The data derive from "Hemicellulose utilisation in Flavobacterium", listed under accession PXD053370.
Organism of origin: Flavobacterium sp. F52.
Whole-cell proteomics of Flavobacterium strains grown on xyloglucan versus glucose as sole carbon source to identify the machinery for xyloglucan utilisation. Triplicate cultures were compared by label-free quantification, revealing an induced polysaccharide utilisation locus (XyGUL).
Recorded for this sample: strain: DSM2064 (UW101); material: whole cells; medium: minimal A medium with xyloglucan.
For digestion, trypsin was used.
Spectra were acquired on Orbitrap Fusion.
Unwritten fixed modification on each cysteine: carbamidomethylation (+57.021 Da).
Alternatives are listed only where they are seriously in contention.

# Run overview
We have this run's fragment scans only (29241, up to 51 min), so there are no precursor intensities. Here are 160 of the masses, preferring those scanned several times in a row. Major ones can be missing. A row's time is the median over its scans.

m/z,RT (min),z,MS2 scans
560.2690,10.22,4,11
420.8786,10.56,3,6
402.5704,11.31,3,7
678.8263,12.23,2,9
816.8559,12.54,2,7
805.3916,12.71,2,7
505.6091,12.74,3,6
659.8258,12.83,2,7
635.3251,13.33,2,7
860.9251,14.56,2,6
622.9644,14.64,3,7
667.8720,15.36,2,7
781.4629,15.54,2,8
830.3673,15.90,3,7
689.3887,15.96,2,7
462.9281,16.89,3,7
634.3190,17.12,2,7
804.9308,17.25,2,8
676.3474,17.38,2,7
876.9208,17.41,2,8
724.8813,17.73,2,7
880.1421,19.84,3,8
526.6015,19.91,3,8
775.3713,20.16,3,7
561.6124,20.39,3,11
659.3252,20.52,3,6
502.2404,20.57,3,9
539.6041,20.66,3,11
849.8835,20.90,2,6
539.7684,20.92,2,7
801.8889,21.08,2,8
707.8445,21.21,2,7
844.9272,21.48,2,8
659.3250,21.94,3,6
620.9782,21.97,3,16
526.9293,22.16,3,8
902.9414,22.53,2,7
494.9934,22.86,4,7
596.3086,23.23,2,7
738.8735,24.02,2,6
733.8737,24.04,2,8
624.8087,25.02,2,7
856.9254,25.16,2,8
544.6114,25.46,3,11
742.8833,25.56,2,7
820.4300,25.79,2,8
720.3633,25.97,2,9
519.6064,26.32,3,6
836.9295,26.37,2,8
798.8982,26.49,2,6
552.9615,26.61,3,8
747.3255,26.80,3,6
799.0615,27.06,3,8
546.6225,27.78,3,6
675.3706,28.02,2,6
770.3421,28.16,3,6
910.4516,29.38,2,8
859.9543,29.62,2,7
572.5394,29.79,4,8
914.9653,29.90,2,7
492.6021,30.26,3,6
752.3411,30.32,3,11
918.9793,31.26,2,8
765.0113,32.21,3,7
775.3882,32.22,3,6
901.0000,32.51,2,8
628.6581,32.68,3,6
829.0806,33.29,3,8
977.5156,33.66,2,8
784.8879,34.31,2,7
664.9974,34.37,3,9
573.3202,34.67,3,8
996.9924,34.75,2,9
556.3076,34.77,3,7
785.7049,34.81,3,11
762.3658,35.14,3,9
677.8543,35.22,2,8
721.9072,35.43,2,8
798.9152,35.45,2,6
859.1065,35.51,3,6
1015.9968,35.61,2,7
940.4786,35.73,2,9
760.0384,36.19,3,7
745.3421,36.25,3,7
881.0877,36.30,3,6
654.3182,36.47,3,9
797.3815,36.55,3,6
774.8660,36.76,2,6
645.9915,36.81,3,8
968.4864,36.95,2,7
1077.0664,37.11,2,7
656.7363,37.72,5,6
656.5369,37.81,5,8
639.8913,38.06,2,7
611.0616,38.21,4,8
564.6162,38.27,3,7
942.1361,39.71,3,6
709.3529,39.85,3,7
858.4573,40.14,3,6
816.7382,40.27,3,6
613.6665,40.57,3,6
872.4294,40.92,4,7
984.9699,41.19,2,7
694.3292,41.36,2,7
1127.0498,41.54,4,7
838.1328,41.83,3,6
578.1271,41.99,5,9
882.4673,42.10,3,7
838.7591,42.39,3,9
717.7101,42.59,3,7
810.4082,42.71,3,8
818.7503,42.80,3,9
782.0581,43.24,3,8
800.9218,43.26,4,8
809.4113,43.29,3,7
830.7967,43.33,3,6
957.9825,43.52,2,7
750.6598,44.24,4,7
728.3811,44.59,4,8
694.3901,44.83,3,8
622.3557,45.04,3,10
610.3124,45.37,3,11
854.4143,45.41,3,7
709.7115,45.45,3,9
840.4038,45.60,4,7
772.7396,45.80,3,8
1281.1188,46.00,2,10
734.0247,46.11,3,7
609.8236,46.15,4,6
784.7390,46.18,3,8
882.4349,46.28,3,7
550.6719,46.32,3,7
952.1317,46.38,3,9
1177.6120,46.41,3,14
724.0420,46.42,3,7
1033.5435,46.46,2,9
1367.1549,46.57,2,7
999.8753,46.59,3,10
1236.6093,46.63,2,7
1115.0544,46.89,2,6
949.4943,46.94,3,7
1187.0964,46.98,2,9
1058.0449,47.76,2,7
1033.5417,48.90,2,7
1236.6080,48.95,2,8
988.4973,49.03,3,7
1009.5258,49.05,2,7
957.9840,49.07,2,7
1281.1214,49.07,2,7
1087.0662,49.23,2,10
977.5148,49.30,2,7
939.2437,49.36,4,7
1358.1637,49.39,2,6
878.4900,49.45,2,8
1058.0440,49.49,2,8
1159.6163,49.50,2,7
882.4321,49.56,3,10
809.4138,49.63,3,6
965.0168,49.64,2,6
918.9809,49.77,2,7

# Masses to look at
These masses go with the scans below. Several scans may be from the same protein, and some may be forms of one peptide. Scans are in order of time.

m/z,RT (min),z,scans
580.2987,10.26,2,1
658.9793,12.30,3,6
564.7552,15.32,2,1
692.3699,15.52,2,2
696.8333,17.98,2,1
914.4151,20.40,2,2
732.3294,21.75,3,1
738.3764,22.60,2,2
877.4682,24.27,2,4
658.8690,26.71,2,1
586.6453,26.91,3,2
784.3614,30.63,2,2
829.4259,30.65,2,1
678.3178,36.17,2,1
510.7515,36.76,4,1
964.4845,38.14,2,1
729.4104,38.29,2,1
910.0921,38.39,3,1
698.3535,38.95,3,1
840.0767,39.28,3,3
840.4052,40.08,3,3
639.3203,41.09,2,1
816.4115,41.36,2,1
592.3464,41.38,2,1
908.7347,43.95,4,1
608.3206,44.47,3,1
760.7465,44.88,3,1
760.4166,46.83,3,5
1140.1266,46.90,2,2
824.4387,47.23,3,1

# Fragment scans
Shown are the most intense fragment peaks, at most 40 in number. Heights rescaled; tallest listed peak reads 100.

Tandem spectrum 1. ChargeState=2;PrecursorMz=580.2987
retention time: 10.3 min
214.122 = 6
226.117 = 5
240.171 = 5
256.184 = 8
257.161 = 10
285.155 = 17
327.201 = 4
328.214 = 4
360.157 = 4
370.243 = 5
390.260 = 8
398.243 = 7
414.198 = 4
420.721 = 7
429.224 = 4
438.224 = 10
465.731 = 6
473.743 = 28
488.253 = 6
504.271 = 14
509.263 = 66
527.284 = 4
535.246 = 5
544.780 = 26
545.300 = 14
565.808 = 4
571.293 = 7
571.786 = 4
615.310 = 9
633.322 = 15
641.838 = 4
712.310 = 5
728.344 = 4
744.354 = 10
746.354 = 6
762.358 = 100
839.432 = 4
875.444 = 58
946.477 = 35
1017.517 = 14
Putative peptide: AAAAIEEDNKK
Chance of being right: 99%
Annotation: y4 504.271; y5 633.322; y6 762.358; y7 875.444; y7++ 438.224; y8 946.477; y8++ 473.743; y9 1017.517; y9++ 509.263; y10++ 544.780; b3 214.122; b4 285.155; b5 398.243; b6 527.284; y5-H2O 615.310; y6-H2O 744.354; y7-H2O++ 429.224; a4 257.161; a5 370.243; p-H2O++ 571.293; p-NH3++ 571.786; int. AAAI 327.201

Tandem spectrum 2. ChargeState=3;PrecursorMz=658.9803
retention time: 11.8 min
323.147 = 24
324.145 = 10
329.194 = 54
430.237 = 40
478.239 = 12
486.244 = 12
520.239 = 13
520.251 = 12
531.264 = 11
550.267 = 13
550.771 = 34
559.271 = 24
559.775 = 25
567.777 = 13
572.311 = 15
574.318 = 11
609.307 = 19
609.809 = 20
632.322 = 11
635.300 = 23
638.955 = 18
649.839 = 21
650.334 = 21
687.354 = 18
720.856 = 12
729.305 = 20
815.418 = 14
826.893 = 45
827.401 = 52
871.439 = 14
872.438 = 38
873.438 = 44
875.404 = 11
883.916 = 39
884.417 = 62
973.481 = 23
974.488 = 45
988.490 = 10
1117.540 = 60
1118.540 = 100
Putative peptide: no confident match

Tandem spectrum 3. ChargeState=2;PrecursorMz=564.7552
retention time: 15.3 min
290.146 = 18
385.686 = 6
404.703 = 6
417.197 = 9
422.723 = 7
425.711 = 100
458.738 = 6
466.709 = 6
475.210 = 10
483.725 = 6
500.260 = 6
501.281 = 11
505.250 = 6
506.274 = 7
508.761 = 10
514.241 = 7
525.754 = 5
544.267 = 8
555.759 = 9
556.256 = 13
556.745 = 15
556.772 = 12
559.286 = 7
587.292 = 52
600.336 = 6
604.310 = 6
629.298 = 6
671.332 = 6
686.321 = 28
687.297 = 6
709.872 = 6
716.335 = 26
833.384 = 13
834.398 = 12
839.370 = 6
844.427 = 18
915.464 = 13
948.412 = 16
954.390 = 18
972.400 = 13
Putative peptide: YDFGAREDR
Chance of being right: 60%
Annotation: y2 290.146; y7++ 425.711; b7 839.370; b8 954.390; y5-NH3 629.298; y6-NH3 686.321; y7-NH3 833.384; y7-NH3++ 417.197; y8-NH3 948.412; p-H2O++ 555.759; p-H2O++ 13C 556.256

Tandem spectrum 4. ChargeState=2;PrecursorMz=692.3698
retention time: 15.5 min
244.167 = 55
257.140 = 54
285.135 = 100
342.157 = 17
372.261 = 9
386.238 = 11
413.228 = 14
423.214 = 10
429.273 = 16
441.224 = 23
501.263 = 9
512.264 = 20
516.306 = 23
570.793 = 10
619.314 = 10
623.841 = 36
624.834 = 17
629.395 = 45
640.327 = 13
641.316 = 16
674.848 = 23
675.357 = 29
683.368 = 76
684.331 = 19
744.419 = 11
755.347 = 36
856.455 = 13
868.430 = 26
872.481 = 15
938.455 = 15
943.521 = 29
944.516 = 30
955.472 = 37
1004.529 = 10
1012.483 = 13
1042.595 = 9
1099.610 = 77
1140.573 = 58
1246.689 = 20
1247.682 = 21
Putative peptide: HFGVAQDLSGKPK
Chance of being right: 99%
Annotation: y2 244.167; y3 372.261; y5 516.306; y6 629.395; y7 744.419; y8 872.481; y9 943.521; y10 1042.595; y11 1099.610; y12 1246.689; y12++ 623.841; b2 285.135; b3 342.157; b4 441.224; b5 512.264; b6 640.327; b7 755.347; b8 868.430; b9 955.472; b10 1012.483; b11 1140.573; b11++ 570.793; b12++ 619.314; b4-H2O 423.214; b9-NH3 938.455; a2 257.140; a4 413.228; p-H2O++ 683.368; int. LSGK 386.238; y9 13C 944.516; y12 13C 1247.682

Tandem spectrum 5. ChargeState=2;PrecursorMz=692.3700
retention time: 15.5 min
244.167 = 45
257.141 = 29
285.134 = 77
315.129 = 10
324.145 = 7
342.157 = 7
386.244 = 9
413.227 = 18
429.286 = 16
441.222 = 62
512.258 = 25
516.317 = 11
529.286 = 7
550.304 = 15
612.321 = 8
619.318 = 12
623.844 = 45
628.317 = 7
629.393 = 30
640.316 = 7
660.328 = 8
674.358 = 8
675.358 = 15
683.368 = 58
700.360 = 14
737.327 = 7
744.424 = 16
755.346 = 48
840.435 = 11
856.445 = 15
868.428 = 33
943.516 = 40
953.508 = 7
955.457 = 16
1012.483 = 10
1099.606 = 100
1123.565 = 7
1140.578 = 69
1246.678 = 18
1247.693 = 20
The same precursor as scan 4 and at about the same time. Shared peaks include scan 4's y2, y5, y6, y7, y9, y11, y12 and y12++.
Putative peptide: HFGVAQDLSGKPK
Chance of being right: 99%
Annotation: y2 244.167; y4 429.286; y5 516.317; y6 629.393; y7 744.424; y9 943.516; y11 1099.606; y11++ 550.304; y12 1246.678; y12++ 623.844; b2 285.134; b3 342.157; b4 441.222; b5 512.258; b6 640.316; b7 755.346; b8 868.428; b9 955.457; b10 1012.483; b11 1140.578; b12++ 619.318; b3-H2O 324.145; b7-H2O 737.327; b11-NH3 1123.565; a2 257.141; a4 413.227; a6 612.321; a8 840.435; p-H2O++ 683.368; int. AQD 315.129

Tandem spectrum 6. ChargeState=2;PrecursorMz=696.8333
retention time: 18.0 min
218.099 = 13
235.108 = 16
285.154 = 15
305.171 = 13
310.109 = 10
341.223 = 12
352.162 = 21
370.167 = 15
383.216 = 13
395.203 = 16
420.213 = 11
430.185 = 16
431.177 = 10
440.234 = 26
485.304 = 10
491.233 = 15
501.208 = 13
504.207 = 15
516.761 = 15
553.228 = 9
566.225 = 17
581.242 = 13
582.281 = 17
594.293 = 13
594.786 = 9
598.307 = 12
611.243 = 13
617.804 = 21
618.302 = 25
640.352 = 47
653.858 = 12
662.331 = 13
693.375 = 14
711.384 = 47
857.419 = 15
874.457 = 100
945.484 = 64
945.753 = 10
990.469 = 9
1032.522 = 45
Putative peptide: ASAMSAYATVGHAR
Chance of being right: 99%
Annotation: y3 383.216; y4 440.234; y6 640.352; y7 711.384; y8 874.457; y9 945.484; y10 1032.522; y10++ 516.761; y11++ 582.281; y12++ 617.804; y7-H2O 693.375; y8-NH3 857.419; b6-H2O 501.208; int. AY 235.108; int. TVGH 395.203; y12++ 13C 618.302

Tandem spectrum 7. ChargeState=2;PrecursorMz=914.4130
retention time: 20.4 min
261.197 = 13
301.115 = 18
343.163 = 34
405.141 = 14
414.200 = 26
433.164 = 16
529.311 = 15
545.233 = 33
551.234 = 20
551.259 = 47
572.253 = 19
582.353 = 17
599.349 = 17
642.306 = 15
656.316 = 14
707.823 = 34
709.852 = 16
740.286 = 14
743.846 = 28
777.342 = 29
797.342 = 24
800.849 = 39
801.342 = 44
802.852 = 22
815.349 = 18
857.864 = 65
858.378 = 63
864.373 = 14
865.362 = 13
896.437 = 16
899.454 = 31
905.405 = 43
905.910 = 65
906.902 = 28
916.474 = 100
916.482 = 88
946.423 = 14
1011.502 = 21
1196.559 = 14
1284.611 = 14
Putative peptide: INDAMSGEKETTCMLK
Chance of being right: 99%
Annotation: y4 551.259; y10 1196.559; y11++ 642.306; y12++ 707.823; y14++ 800.849; y15++ 857.864; b3 343.163; b4 414.200; b5 545.233; b9 946.423; y7-NH3 865.362; p-H2O++ 905.405; p-NH3++ 905.910; int. NDA 301.115; int. DAMS 405.141

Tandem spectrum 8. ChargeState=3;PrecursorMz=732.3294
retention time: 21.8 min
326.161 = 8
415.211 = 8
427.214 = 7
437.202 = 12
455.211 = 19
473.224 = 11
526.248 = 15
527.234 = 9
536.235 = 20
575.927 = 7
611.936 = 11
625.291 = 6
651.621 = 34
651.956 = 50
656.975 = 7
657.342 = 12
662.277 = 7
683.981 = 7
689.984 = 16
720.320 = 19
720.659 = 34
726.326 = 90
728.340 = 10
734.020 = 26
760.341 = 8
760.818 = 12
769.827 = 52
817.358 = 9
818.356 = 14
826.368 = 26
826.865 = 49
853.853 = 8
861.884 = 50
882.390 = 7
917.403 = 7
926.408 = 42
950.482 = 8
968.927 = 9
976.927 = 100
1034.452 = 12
Putative peptide: ELTEALSQHDFHEQN(+0.98)MHK
Chance of being right: 80%
Next best: ELTEALSQHDFHEQ(+0.98)NMHK (confidence 5%)
Same sequence; the site is what is uncertain.
Annotation for the first candidate: y3 415.211; y8++ 536.235; y10++ 662.277; y12++ 769.827; y13++ 826.368; y14++ 861.884; y15++ 926.408; y16++ 976.927; y16+++ 651.621; b4 473.224; b6 657.342; y8-H2O++ 527.234; y12-H2O++ 760.818; y13-H2O++ 817.358; y15-H2O++ 917.403; b4-H2O 455.211; b5-H2O 526.248; b13-H2O++ 760.341; b15-NH3++ 882.390; p-H2O+++ 726.326; y16+++ 13C 651.956; y13++ 13C 826.865

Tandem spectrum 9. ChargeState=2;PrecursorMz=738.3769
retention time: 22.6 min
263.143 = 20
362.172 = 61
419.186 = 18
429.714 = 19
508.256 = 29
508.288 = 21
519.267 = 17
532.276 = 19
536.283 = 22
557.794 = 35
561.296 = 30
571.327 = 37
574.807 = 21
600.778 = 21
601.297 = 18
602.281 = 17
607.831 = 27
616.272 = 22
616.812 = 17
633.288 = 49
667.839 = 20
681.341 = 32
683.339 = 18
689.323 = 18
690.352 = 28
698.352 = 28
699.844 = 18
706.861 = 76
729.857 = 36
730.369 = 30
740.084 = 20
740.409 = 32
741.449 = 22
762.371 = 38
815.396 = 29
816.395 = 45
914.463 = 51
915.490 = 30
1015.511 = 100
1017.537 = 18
Putative peptide: FDVVTVDENGRPK
Chance of being right: 90%
Protein: Alpha-2-macroglobulin domain-containing protein (SAMN02927916_0405, A0ABY0L621, Flavobacterium anhuiense)
Annotation: y5 571.327; y7 815.396; y8 914.463; y9 1015.511; y9++ 508.256; y10++ 557.794; b3 362.172; y6-NH3 683.339; p-NH3++ 729.857

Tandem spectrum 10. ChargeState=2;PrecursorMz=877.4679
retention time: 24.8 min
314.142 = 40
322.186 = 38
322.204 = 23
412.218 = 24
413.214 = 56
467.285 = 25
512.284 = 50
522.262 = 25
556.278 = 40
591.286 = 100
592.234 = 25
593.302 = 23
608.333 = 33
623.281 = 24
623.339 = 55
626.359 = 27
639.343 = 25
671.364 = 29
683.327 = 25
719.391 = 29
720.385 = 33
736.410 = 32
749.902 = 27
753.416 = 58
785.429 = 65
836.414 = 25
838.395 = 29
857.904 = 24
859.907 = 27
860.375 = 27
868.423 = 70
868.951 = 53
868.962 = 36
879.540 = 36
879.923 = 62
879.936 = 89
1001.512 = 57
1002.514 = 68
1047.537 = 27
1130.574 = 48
Putative peptide: NAAGVVIQPNAKPGDFR
Chance of being right: 90%
Annotation: y2 322.186; y5 591.286; y6 719.391; y9 1001.512; y12++ 671.364; b4 314.142; b5 413.214; b6 512.284; b8 753.416; y10-H2O++ 556.278; b7-NH3 608.333; b8-NH3 736.410; p-NH3++ 868.962; y9 13C 1002.514

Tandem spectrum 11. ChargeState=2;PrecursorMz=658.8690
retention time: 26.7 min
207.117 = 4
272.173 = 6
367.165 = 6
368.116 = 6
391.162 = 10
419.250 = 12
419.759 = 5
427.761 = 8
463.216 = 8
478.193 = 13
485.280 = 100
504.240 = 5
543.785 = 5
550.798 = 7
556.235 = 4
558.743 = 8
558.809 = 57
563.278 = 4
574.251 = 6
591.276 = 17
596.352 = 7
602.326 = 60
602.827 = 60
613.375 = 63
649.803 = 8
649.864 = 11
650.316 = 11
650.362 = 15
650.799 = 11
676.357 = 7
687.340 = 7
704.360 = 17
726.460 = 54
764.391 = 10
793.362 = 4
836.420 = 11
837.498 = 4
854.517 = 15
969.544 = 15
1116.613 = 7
Putative peptide: ISFDQIKPNVR
Chance of being right: 99%
Protein: Alpha-2-macroglobulin domain-containing protein (SAMN02927916_0405, A0ABY0L621, Flavobacterium anhuiense)
Annotation: y4 485.280; y5 613.375; y6 726.460; y7 854.517; y7++ 427.761; y8 969.544; y9 1116.613; y9++ 558.809; y10++ 602.326; b4 463.216; b5 591.276; b6 704.360; y5-NH3 596.352; y7-NH3 837.498; y7-NH3++ 419.250; b5-NH3 574.251; b6-NH3 687.340; a5 563.278; p-H2O++ 649.864; int. FDQ 391.162; int. SFDQ 478.193; int. FDQI 504.240; y10++ 13C 602.827; p-H2O++ 13C 650.362

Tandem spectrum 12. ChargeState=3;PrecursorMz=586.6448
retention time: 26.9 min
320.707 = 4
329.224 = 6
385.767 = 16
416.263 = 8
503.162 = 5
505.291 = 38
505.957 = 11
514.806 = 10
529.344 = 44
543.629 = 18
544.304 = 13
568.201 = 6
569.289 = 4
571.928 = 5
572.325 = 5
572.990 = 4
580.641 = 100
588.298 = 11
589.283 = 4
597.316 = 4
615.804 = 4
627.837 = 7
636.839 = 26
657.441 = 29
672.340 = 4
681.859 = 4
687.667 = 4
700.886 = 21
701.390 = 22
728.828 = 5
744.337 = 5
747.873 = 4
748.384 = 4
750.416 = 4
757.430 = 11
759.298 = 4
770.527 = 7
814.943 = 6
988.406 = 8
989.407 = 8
Putative peptide: EDLKEDEEIKLLQR
Chance of being right: 99%
Annotation: y3 416.263; y4 529.344; y5 657.441; y5++ 329.224; y6 770.527; y6++ 385.767; y8++ 514.806; y9++ 572.325; y10++ 636.839; y11++ 700.886; y12++ 757.430; y12+++ 505.291; y13++ 814.943; y13+++ 543.629; b8 988.406; y5-NH3++ 320.707; y10-H2O++ 627.837; p-H2O+++ 580.641; int. EDEE 503.162; y11++ 13C 701.390; b8 13C 989.407

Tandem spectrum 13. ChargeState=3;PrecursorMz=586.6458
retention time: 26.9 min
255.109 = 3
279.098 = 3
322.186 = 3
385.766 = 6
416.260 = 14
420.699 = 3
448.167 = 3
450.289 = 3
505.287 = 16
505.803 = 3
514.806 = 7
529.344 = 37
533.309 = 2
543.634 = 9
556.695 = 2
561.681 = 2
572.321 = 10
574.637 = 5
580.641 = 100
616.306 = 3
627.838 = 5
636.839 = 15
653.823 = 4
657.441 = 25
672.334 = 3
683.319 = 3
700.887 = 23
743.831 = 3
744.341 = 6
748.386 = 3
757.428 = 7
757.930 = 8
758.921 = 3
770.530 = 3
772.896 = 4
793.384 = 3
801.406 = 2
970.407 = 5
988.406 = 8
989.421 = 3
Same precursor as scan 12 and at about the same time. Recurring here: scan 12's y6++, y8++, y9++, y10++, y11++, y12++, y12+++ and y13+++.
Putative peptide: EDLKEDEEIKLLQR
Chance of being right: 99%
Annotation: y3 416.260; y4 529.344; y5 657.441; y6 770.530; y6++ 385.766; y7++ 450.289; y8++ 514.806; y9++ 572.321; y10++ 636.839; y11++ 700.887; y12++ 757.428; y12+++ 505.287; y13+++ 543.634; b8 988.406; y8-H2O++ 505.803; y10-H2O++ 627.838; b8-H2O 970.407; p-H2O+++ 580.641; y12++ 13C 757.930

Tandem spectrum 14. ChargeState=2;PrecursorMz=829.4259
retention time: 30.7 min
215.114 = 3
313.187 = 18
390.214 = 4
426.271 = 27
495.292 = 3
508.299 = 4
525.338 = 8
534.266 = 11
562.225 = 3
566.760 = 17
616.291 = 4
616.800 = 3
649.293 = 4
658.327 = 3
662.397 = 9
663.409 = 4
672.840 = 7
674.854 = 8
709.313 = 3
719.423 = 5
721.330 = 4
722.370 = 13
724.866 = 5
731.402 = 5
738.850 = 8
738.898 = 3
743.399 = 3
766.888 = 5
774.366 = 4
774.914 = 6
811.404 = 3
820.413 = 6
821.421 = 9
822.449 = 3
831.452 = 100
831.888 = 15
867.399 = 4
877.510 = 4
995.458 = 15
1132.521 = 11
Putative peptide: no peptide assigned
Several fragments fit a peptide of similar m/z: NVVLVHGAFADGSGWK, 2+, precursor 828.92. Ions: b3 313.187; y3 390.214; b4 426.271; b5 525.338; y5 534.266; y6 649.293; b6 662.397; b7 719.423; y8 867.399; y10 995.458; y11 1132.521

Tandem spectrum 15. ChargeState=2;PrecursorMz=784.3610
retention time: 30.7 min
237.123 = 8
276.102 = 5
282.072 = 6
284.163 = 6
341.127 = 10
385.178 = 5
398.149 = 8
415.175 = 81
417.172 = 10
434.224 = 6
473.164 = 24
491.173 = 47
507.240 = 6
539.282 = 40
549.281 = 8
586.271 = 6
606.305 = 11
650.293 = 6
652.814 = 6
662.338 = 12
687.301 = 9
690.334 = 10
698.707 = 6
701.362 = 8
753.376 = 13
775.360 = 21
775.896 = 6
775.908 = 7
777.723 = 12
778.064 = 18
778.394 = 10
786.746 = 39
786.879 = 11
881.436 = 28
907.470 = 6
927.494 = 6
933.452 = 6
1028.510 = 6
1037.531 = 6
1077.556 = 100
Putative peptide: GMGGGMPVGAFTASAEK
Chance of being right: 90%
Protein: Acetylornithine/succinyldiaminopimelate/putrescine aminotransferase (SAMN02927916_1339, A0ABY0LH56, Flavobacterium anhuiense)
Annotation: y4 434.224; y6 606.305; y7 753.376; y9 881.436; y11 1077.556; y11++ 539.282; y15++ 690.334; b6 491.173; y14-H2O++ 652.814; b6-H2O 473.164; p-H2O++ 775.360

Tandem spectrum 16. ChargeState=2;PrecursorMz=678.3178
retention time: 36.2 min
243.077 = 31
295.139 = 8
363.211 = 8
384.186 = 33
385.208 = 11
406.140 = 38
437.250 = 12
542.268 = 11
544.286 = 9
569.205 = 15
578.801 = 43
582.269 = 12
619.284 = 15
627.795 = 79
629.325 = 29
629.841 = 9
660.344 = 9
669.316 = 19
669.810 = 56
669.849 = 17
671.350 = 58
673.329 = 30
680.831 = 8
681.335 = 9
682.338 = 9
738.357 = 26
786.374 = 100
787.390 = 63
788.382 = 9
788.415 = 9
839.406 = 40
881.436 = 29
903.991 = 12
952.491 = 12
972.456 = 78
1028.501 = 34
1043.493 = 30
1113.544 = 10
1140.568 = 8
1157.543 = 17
Putative peptide: TPNAWDSFYVR
Chance of being right: 99%
Protein: Alpha-2-macroglobulin domain-containing protein (SAMN02927916_0405, A0ABY0L621, Flavobacterium anhuiense)
Annotation: y3 437.250; y5 671.350; y6 786.374; y7 972.456; y8 1043.493; y9 1157.543; y10++ 627.795; b4 384.186; y10-NH3++ 619.284; b3-H2O 295.139; p-H2O++ 669.316; p-NH3++ 669.810
Likely interfering peptide: LTSTITGVEMFR, 2+, precursor 677.85. Ions: y4 582.269; y5 681.335; y6 738.357; y7 839.406; y8 952.491; y10 1140.568

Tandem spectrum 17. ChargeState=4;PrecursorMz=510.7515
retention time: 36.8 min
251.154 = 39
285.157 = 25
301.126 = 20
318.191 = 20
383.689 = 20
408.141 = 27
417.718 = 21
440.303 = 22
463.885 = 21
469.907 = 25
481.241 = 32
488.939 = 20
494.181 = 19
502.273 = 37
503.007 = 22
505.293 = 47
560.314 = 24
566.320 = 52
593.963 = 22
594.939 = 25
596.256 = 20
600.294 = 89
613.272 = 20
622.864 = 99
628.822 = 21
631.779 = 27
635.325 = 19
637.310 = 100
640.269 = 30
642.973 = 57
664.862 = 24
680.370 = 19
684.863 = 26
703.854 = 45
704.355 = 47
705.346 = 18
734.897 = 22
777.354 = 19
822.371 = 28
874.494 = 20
Putative peptide: IEDYIHYLNLMHDVHK
Chance of being right: 90%
Annotation: y5 635.325; y6++ 383.689; y11++ 703.854; y15+++ 642.973; y4-NH3 481.241; b10-H2O++ 628.822; y11++ 13C 704.355

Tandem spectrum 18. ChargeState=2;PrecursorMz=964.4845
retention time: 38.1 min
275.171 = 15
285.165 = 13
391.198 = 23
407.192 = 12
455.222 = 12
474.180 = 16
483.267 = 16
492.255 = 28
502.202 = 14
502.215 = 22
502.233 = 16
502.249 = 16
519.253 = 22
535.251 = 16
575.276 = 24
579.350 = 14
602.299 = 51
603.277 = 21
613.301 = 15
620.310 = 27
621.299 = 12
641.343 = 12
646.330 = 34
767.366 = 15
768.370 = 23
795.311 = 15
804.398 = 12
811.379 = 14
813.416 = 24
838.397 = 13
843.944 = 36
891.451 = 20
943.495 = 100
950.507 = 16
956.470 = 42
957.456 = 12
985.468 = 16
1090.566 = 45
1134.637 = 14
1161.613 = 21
Putative peptide: FGVSQTFAFPTVYAHQK
Chance of being right: 99%
Annotation: y2 275.171; y4 483.267; y5 646.330; y8 943.495; y9 1090.566; y10 1161.613; b4 391.198; b5 519.253; b6 620.310; b7 767.366; b8 838.397; b9 985.468; b16++ 891.451; y14-NH3++ 804.398; b5-NH3 502.233; b6-H2O 602.299; b6-NH3 603.277

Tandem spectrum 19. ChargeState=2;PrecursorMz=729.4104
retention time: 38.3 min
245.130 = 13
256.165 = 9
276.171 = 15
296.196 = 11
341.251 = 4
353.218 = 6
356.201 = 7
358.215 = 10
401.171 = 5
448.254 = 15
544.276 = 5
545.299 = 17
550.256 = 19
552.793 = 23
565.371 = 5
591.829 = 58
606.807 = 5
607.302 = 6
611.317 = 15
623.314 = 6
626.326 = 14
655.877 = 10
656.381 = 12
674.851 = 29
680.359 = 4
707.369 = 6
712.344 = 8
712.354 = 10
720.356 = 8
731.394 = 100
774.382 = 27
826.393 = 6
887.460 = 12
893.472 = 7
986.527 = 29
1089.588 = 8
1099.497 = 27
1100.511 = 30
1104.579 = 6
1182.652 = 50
Putative peptide: FKPVVLYYGPFK
Chance of being right: 99%
Protein: Alpha-2-macroglobulin domain-containing protein (SAMN02927916_0405, A0ABY0L621, Flavobacterium anhuiense)
Annotation: y4 448.254; y5 611.317; y6 774.382; y7 887.460; y8 986.527; y10 1182.652; y10++ 591.829; y11++ 655.877; b2 276.171; int. PVV 296.196; y11++ 13C 656.381

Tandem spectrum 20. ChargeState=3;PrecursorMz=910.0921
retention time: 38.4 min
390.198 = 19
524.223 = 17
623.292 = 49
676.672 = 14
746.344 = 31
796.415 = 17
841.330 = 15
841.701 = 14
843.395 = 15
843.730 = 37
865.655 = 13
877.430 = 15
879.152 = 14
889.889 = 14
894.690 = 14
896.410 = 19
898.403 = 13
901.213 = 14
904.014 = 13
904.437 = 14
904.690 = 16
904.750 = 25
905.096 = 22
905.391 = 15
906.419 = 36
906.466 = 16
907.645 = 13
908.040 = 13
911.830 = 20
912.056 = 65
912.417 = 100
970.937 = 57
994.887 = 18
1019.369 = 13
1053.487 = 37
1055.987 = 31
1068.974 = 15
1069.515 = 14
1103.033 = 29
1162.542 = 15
Putative peptide: AEHWVGINCGIMDQFSSVHGIENK
Chance of being right: 50%
Next best: AEHWVGINCGIMDQFSSVHGLENK (confidence 10%)
These differ only by I and L, which have the same mass.
Protein: Galactokinase (SAMN02927916_0795, A0ABY0LA49, Flavobacterium anhuiense), if the peptide is right
Annotation for the first candidate: y3 390.198; y13++ 746.344; y19++ 1053.487; y20++ 1103.033; y22+++ 843.395; b4 524.223; b5 623.292; y22+++ 13C 843.730

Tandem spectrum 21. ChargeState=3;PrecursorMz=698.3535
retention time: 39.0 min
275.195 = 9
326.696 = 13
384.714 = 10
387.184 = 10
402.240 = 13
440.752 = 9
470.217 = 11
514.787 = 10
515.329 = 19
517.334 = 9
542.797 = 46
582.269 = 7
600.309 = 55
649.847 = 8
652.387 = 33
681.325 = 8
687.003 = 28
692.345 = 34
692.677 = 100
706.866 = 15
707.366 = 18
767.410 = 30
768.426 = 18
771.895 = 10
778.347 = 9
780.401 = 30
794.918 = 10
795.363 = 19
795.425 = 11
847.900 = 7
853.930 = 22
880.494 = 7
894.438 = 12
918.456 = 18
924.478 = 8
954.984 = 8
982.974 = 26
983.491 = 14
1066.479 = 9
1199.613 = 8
Putative peptide: KEEFFNVN(+0.98)GFIDHIQVR
Chance of being right: 99%
Annotation: y3 402.240; y4 515.329; y5 652.387; y5++ 326.696; y6 767.410; y7 880.494; y7++ 440.752; y9++ 542.797; y10 1199.613; y10++ 600.309; y11++ 649.847; y12++ 706.866; y13++ 780.401; y14++ 853.930; y15++ 918.456; y16++ 982.974; b3 387.184; b5 681.325; b6 795.363; b7 894.438; b9 1066.479; y13-NH3++ 771.895; b6-NH3 778.347; p-H2O+++ 692.345; p-NH3+++ 692.677; y12++ 13C 707.366

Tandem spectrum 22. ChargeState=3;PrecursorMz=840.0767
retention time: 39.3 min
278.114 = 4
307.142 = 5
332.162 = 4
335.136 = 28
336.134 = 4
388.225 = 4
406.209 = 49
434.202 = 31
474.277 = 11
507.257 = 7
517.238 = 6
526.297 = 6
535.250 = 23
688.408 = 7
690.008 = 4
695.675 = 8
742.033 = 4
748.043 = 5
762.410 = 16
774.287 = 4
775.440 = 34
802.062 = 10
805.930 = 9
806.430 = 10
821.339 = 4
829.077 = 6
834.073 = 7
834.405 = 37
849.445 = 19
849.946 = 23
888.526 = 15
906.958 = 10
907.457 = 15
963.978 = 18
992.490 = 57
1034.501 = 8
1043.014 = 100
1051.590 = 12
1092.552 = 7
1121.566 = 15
Putative peptide: GGYGVTGNDSSPDFLYLSTIGNKR
Chance of being right: 99%
Annotation: y4 474.277; y6 688.408; y7 775.440; y7++ 388.225; y8 888.526; y9 1051.590; y9++ 526.297; y13++ 762.410; y14++ 805.930; y15++ 849.445; y16++ 906.958; y17++ 963.978; y18++ 992.490; y19++ 1043.014; y20++ 1092.552; y22+++ 802.062; b3 278.114; b4 335.136; b5 434.202; b6 535.250; b9 821.339; y19-NH3++ 1034.501; b6-H2O 517.238; a4 307.142; a5 406.209; a6 507.257; p-H2O+++ 834.073; p-NH3+++ 834.405; y14++ 13C 806.430; y15++ 13C 849.946; y16++ 13C 907.457

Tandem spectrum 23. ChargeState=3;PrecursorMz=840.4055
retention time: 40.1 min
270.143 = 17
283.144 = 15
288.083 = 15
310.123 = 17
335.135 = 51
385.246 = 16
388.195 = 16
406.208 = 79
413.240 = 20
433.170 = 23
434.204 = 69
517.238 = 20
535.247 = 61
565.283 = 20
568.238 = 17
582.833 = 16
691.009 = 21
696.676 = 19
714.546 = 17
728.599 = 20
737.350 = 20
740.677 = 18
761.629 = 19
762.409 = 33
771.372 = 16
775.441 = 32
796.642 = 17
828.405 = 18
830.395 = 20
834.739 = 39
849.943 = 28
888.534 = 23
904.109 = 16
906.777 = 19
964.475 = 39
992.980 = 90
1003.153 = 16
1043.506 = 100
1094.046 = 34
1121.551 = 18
Relative to scan 22, the neutral mass is about 0.99 Da heavier. The peaks in common include that scan's b4, b5, b6, y7, y8 and y13++. Moved by the same mass, divided by the ion's charge: scan 22's y17++ to 964.475, y18++ to 992.980, y19++ to 1043.506.
Putative peptide: GGYGVTGN(+0.98)DSSPDFLYLSTIGNKR
Chance of being right: 60%
Annotation: y7 775.441; y8 888.534; y10++ 582.833; y13++ 762.409; y17++ 964.475; y18++ 992.980; y19++ 1043.506; y21++ 1121.551; b4 335.135; b5 434.204; b6 535.247; b6-H2O 517.238; a5 406.208; p-NH3+++ 834.739; int. GN(+0.98)D 288.083

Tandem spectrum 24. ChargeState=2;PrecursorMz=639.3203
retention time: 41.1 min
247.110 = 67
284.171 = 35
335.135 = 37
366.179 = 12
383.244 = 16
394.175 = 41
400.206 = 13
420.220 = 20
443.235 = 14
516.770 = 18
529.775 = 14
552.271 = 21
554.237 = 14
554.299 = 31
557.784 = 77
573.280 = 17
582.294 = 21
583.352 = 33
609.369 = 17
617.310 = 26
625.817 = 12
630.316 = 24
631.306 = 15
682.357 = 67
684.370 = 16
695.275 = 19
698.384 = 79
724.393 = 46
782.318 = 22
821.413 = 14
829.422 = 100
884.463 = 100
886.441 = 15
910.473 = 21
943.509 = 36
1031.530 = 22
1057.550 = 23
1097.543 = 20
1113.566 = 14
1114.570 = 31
Putative peptide: no confident match

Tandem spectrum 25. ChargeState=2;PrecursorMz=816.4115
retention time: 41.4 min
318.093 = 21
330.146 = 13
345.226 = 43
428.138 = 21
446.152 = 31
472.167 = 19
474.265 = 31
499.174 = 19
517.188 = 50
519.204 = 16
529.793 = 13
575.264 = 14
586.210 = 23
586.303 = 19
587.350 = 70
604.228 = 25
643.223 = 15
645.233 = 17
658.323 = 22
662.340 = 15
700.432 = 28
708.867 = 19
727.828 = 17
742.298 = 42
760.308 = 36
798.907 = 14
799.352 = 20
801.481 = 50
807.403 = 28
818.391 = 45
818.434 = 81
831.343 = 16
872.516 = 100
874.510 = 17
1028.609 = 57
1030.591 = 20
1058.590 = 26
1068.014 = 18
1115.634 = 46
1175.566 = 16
Putative peptide: GASDDASGVATILEGIR
Chance of being right: 99%
Annotation: y3 345.226; y4 474.265; y5 587.350; y6 700.432; y7 801.481; y8 872.516; y10 1028.609; y11 1115.634; y14++ 708.867; b5 446.152; b6 517.188; b9 760.308; b10 831.343; b5-H2O 428.138; b6-H2O 499.174; b7-H2O 586.210; b8-H2O 643.223; b9-H2O 742.298; p-H2O++ 807.403; int. SDD 318.093

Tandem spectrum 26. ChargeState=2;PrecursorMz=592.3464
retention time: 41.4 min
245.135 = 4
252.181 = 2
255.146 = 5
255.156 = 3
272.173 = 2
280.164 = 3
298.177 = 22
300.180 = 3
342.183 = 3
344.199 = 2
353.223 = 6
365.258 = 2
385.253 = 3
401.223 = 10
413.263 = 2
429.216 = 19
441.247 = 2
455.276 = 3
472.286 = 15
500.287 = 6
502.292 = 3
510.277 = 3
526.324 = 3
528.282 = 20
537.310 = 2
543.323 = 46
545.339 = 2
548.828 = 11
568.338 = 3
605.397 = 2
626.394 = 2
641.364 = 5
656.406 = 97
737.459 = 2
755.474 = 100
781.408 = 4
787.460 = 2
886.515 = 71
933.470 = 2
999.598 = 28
Putative peptide: SPLMVLASLPR
Chance of being right: 99%
Protein: Alpha-2-macroglobulin domain-containing protein (SAMN02927916_0405, A0ABY0L621, Flavobacterium anhuiense)
Annotation: y2 272.173; y3 385.253; y4 472.286; y5 543.323; y6 656.406; y7 755.474; y8 886.515; y9 999.598; y10++ 548.828; b3 298.177; b4 429.216; b5 528.282; b6 641.364; y2-NH3 255.146; y7-H2O 737.459; b3-H2O 280.164; b5-H2O 510.277; a4 401.223; a5 500.287; int. PLM 342.183; int. LMV 344.199

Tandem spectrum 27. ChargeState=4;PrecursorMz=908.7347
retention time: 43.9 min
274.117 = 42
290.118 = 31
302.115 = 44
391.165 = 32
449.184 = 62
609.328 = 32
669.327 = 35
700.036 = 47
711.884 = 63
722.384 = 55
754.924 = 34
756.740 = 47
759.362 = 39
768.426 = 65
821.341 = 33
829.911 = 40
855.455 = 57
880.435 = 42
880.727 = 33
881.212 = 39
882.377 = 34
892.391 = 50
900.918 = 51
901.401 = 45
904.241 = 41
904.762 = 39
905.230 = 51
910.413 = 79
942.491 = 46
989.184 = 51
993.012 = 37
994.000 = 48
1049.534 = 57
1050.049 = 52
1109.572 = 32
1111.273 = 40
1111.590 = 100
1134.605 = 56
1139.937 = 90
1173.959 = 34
Putative peptide: ITSGPVLDKPGDLAGLLTNLDERDVLFIDEIHR
Chance of being right: 60%
Protein: Holliday junction branch migration complex subunit RuvB (ruvB, A0A444VUT5, Flavobacterium anhuiense), if the peptide is right
Annotation: y5 669.327; y15++ 942.491; y16++ 993.012; y17++ 1049.534; y17+++ 700.036; y19++ 1134.605; y19+++ 756.740; y31+++ 1139.937; p-H2O++++ 904.241

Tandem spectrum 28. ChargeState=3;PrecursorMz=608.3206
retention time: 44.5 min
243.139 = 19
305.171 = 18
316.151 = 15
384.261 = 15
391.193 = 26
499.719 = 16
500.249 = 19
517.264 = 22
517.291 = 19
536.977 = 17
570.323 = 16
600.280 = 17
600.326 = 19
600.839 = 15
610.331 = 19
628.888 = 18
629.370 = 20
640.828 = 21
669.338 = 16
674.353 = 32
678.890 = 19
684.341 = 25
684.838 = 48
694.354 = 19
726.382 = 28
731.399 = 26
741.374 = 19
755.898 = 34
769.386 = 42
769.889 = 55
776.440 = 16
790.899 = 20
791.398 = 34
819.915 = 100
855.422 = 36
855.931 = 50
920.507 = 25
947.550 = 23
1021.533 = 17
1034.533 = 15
Putative peptide: AITGLSMGGHGALYLSFK
Chance of being right: 90%
Annotation: y12++ 640.828; y13++ 684.341; y15++ 769.386; y16++ 819.915; b7 674.353; y15++ 13C 769.889

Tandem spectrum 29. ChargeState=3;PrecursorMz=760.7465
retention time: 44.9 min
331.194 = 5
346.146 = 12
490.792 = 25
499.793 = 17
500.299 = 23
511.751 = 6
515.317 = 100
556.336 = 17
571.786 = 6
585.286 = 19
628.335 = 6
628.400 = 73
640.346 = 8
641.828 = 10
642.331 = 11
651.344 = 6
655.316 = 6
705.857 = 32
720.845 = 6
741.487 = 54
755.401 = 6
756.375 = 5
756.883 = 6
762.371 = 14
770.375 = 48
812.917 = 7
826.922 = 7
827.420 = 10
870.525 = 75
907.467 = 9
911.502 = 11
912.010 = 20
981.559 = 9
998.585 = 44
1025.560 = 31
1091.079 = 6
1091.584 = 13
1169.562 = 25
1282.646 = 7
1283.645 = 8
Putative peptide: VMDIPHITN(+0.98)FIQELLPAVTK
Chance of being right: 98%
Annotation: y5 515.317; y6 628.400; y7 741.487; y8 870.525; y9 998.585; y9++ 499.793; y10++ 556.336; y16++ 911.502; y18++ 1025.560; y19++ 1091.079; b3 346.146; b8 907.467; b9++ 511.751; b10 1169.562; b10++ 585.286; b11 1282.646; b11++ 641.828; b12++ 705.857; b13++ 770.375; b14++ 826.922; y9-NH3 981.559; y9-H2O++ 490.792; b11++ 13C 642.331; b14++ 13C 827.420; y16++ 13C 912.010; y19++ 13C 1091.584; b11 13C 1283.645

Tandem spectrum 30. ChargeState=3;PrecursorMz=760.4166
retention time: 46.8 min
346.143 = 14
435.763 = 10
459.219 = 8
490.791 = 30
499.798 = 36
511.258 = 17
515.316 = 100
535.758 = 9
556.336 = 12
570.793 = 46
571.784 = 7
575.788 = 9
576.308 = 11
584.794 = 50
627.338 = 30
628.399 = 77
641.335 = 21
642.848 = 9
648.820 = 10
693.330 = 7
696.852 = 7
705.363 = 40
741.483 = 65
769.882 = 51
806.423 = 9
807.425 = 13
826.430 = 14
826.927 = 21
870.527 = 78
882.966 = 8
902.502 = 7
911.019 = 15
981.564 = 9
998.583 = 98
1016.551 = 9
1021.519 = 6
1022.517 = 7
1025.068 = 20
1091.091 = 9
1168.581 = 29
Compared with scan 29, the neutral mass is about 0.99 Da lighter. The peaks in common include scan 29's b3, y5, y6, y7, y8, y9, y9++ and y10++. Moved by the same mass, divided by the ion's charge: scan 29's b9++ to 511.258, b10 to 1168.581, b10++ to 584.794, b11++ to 641.335, b12++ to 705.363.
Putative peptide: VMDIPHITNFIQELLPAVTK
Chance of being right: 99%
Annotation: y5 515.316; y6 628.399; y7 741.483; y8 870.527; y8++ 435.763; y9 998.583; y9++ 499.798; y10++ 556.336; y16++ 911.019; y18++ 1025.068; b3 346.143; b4 459.219; b6 693.330; b7 806.423; b9 1021.519; b9++ 511.258; b10 1168.581; b10++ 584.794; b11++ 641.335; b12++ 705.363; b13++ 769.882; b14++ 826.430; b15++ 882.966; b18++ 1016.551; y9-NH3 981.564; y9-H2O++ 490.791; y16-NH3++ 902.502; b10-H2O++ 575.788; b12-NH3++ 696.852; b14++ 13C 826.927; b9 13C 1022.517

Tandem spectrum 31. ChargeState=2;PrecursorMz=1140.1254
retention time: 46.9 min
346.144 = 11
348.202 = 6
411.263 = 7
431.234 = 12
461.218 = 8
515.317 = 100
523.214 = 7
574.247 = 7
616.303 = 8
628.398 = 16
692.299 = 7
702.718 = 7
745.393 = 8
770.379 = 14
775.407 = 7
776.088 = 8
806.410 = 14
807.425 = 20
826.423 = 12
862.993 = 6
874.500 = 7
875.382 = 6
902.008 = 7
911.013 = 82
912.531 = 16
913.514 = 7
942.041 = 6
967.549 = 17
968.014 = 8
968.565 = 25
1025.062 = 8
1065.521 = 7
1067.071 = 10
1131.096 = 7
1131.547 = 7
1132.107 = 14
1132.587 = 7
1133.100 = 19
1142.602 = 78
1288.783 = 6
The same neutral mass as scan 30, at another charge and at about the same time. Shared peaks include that scan's b3, b7, b14++, y5, y6, y16++ and y18++.
Putative peptide: VMDIPHITNFIQELLPAVTK
Chance of being right: 90%
Annotation: y5 515.317; y6 628.398; y16++ 911.013; y17++ 967.549; y18++ 1025.062; b3 346.144; b7 806.410; b14++ 826.423; b19++ 1067.071; y16-H2O++ 902.008; p-H2O++ 1131.096; int. IPH 348.202

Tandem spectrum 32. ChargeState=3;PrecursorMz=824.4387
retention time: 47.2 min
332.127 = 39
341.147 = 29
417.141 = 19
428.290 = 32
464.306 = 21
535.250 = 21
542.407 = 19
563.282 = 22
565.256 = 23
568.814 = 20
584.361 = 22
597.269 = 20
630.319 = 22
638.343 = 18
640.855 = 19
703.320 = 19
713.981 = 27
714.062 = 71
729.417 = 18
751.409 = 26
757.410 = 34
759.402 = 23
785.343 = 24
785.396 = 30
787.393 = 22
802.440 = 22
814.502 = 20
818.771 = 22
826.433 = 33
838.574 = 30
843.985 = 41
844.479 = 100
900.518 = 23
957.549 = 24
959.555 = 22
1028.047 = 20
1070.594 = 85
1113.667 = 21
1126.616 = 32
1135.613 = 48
Putative peptide: MAEPENIIAFLEADLESKLPLK
Chance of being right: 90%
Annotation: y7 814.502; y15++ 843.985; y16++ 900.518; y17++ 957.549; y19++ 1070.594; y19+++ 714.062; b3 332.127; b7 785.343; y20-NH3++ 1126.616; p-NH3+++ 818.771; int. PEN 341.147

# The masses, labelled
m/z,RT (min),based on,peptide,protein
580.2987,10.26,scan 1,AAAAIEEDNKK,-
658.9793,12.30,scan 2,no label,-
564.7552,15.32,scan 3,YDFGAREDR (uncertain),-
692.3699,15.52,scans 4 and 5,HFGVAQDLSGKPK,-
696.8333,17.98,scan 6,ASAMSAYATVGHAR,-
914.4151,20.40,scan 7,INDAMSGEKETTCMLK,-
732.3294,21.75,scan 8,ELTEALSQHDFHEQN(+0.98)MHK (site uncertain),-
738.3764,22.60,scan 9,FDVVTVDENGRPK,Alpha-2-macroglobulin domain-containing protein (A0ABY0L621)
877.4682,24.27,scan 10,NAAGVVIQPNAKPGDFR,-
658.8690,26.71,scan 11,ISFDQIKPNVR,Alpha-2-macroglobulin domain-containing protein (A0ABY0L621)
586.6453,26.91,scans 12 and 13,EDLKEDEEIKLLQR,-
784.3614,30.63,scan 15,GMGGGMPVGAFTASAEK,Acetylornithine/succinyldiaminopimelate/putrescine aminotransferase (A0ABY0LH56)
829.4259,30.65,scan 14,no label,-
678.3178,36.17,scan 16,TPNAWDSFYVR,Alpha-2-macroglobulin domain-containing protein (A0ABY0L621)
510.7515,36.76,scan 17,IEDYIHYLNLMHDVHK,-
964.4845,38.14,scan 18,FGVSQTFAFPTVYAHQK,-
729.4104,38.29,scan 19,FKPVVLYYGPFK,Alpha-2-macroglobulin domain-containing protein (A0ABY0L621)
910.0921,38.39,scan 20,AEHWVGINCGIMDQFSSVHGIENK (uncertain),"Galactokinase (A0ABY0LA49), if the peptide is right"
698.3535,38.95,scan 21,KEEFFNVN(+0.98)GFIDHIQVR,-
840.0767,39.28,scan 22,GGYGVTGNDSSPDFLYLSTIGNKR,-
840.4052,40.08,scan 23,GGYGVTGN(+0.98)DSSPDFLYLSTIGNKR (uncertain),-
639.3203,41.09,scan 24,no label,-
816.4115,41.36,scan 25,GASDDASGVATILEGIR,-
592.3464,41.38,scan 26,SPLMVLASLPR,Alpha-2-macroglobulin domain-containing protein (A0ABY0L621)
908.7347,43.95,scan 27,ITSGPVLDKPGDLAGLLTNLDERDVLFIDEIHR (uncertain),"ruvB, if the peptide is right"
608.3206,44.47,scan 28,AITGLSMGGHGALYLSFK,-
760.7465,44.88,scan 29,VMDIPHITN(+0.98)FIQELLPAVTK,-
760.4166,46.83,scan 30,VMDIPHITNFIQELLPAVTK,-
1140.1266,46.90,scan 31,VMDIPHITNFIQELLPAVTK,-
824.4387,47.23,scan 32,MAEPENIIAFLEADLESKLPLK,-

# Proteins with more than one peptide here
- Scans 9, 11, 16, 19 and 26: 5 peptides of Alpha-2-macroglobulin domain-containing protein (SAMN02927916_0405, A0ABY0L621, Flavobacterium anhuiense). These scans cover residues 385-395, 919-931, 1181-1191, 1236-1247 and 1292-1302 of its 1896 residues.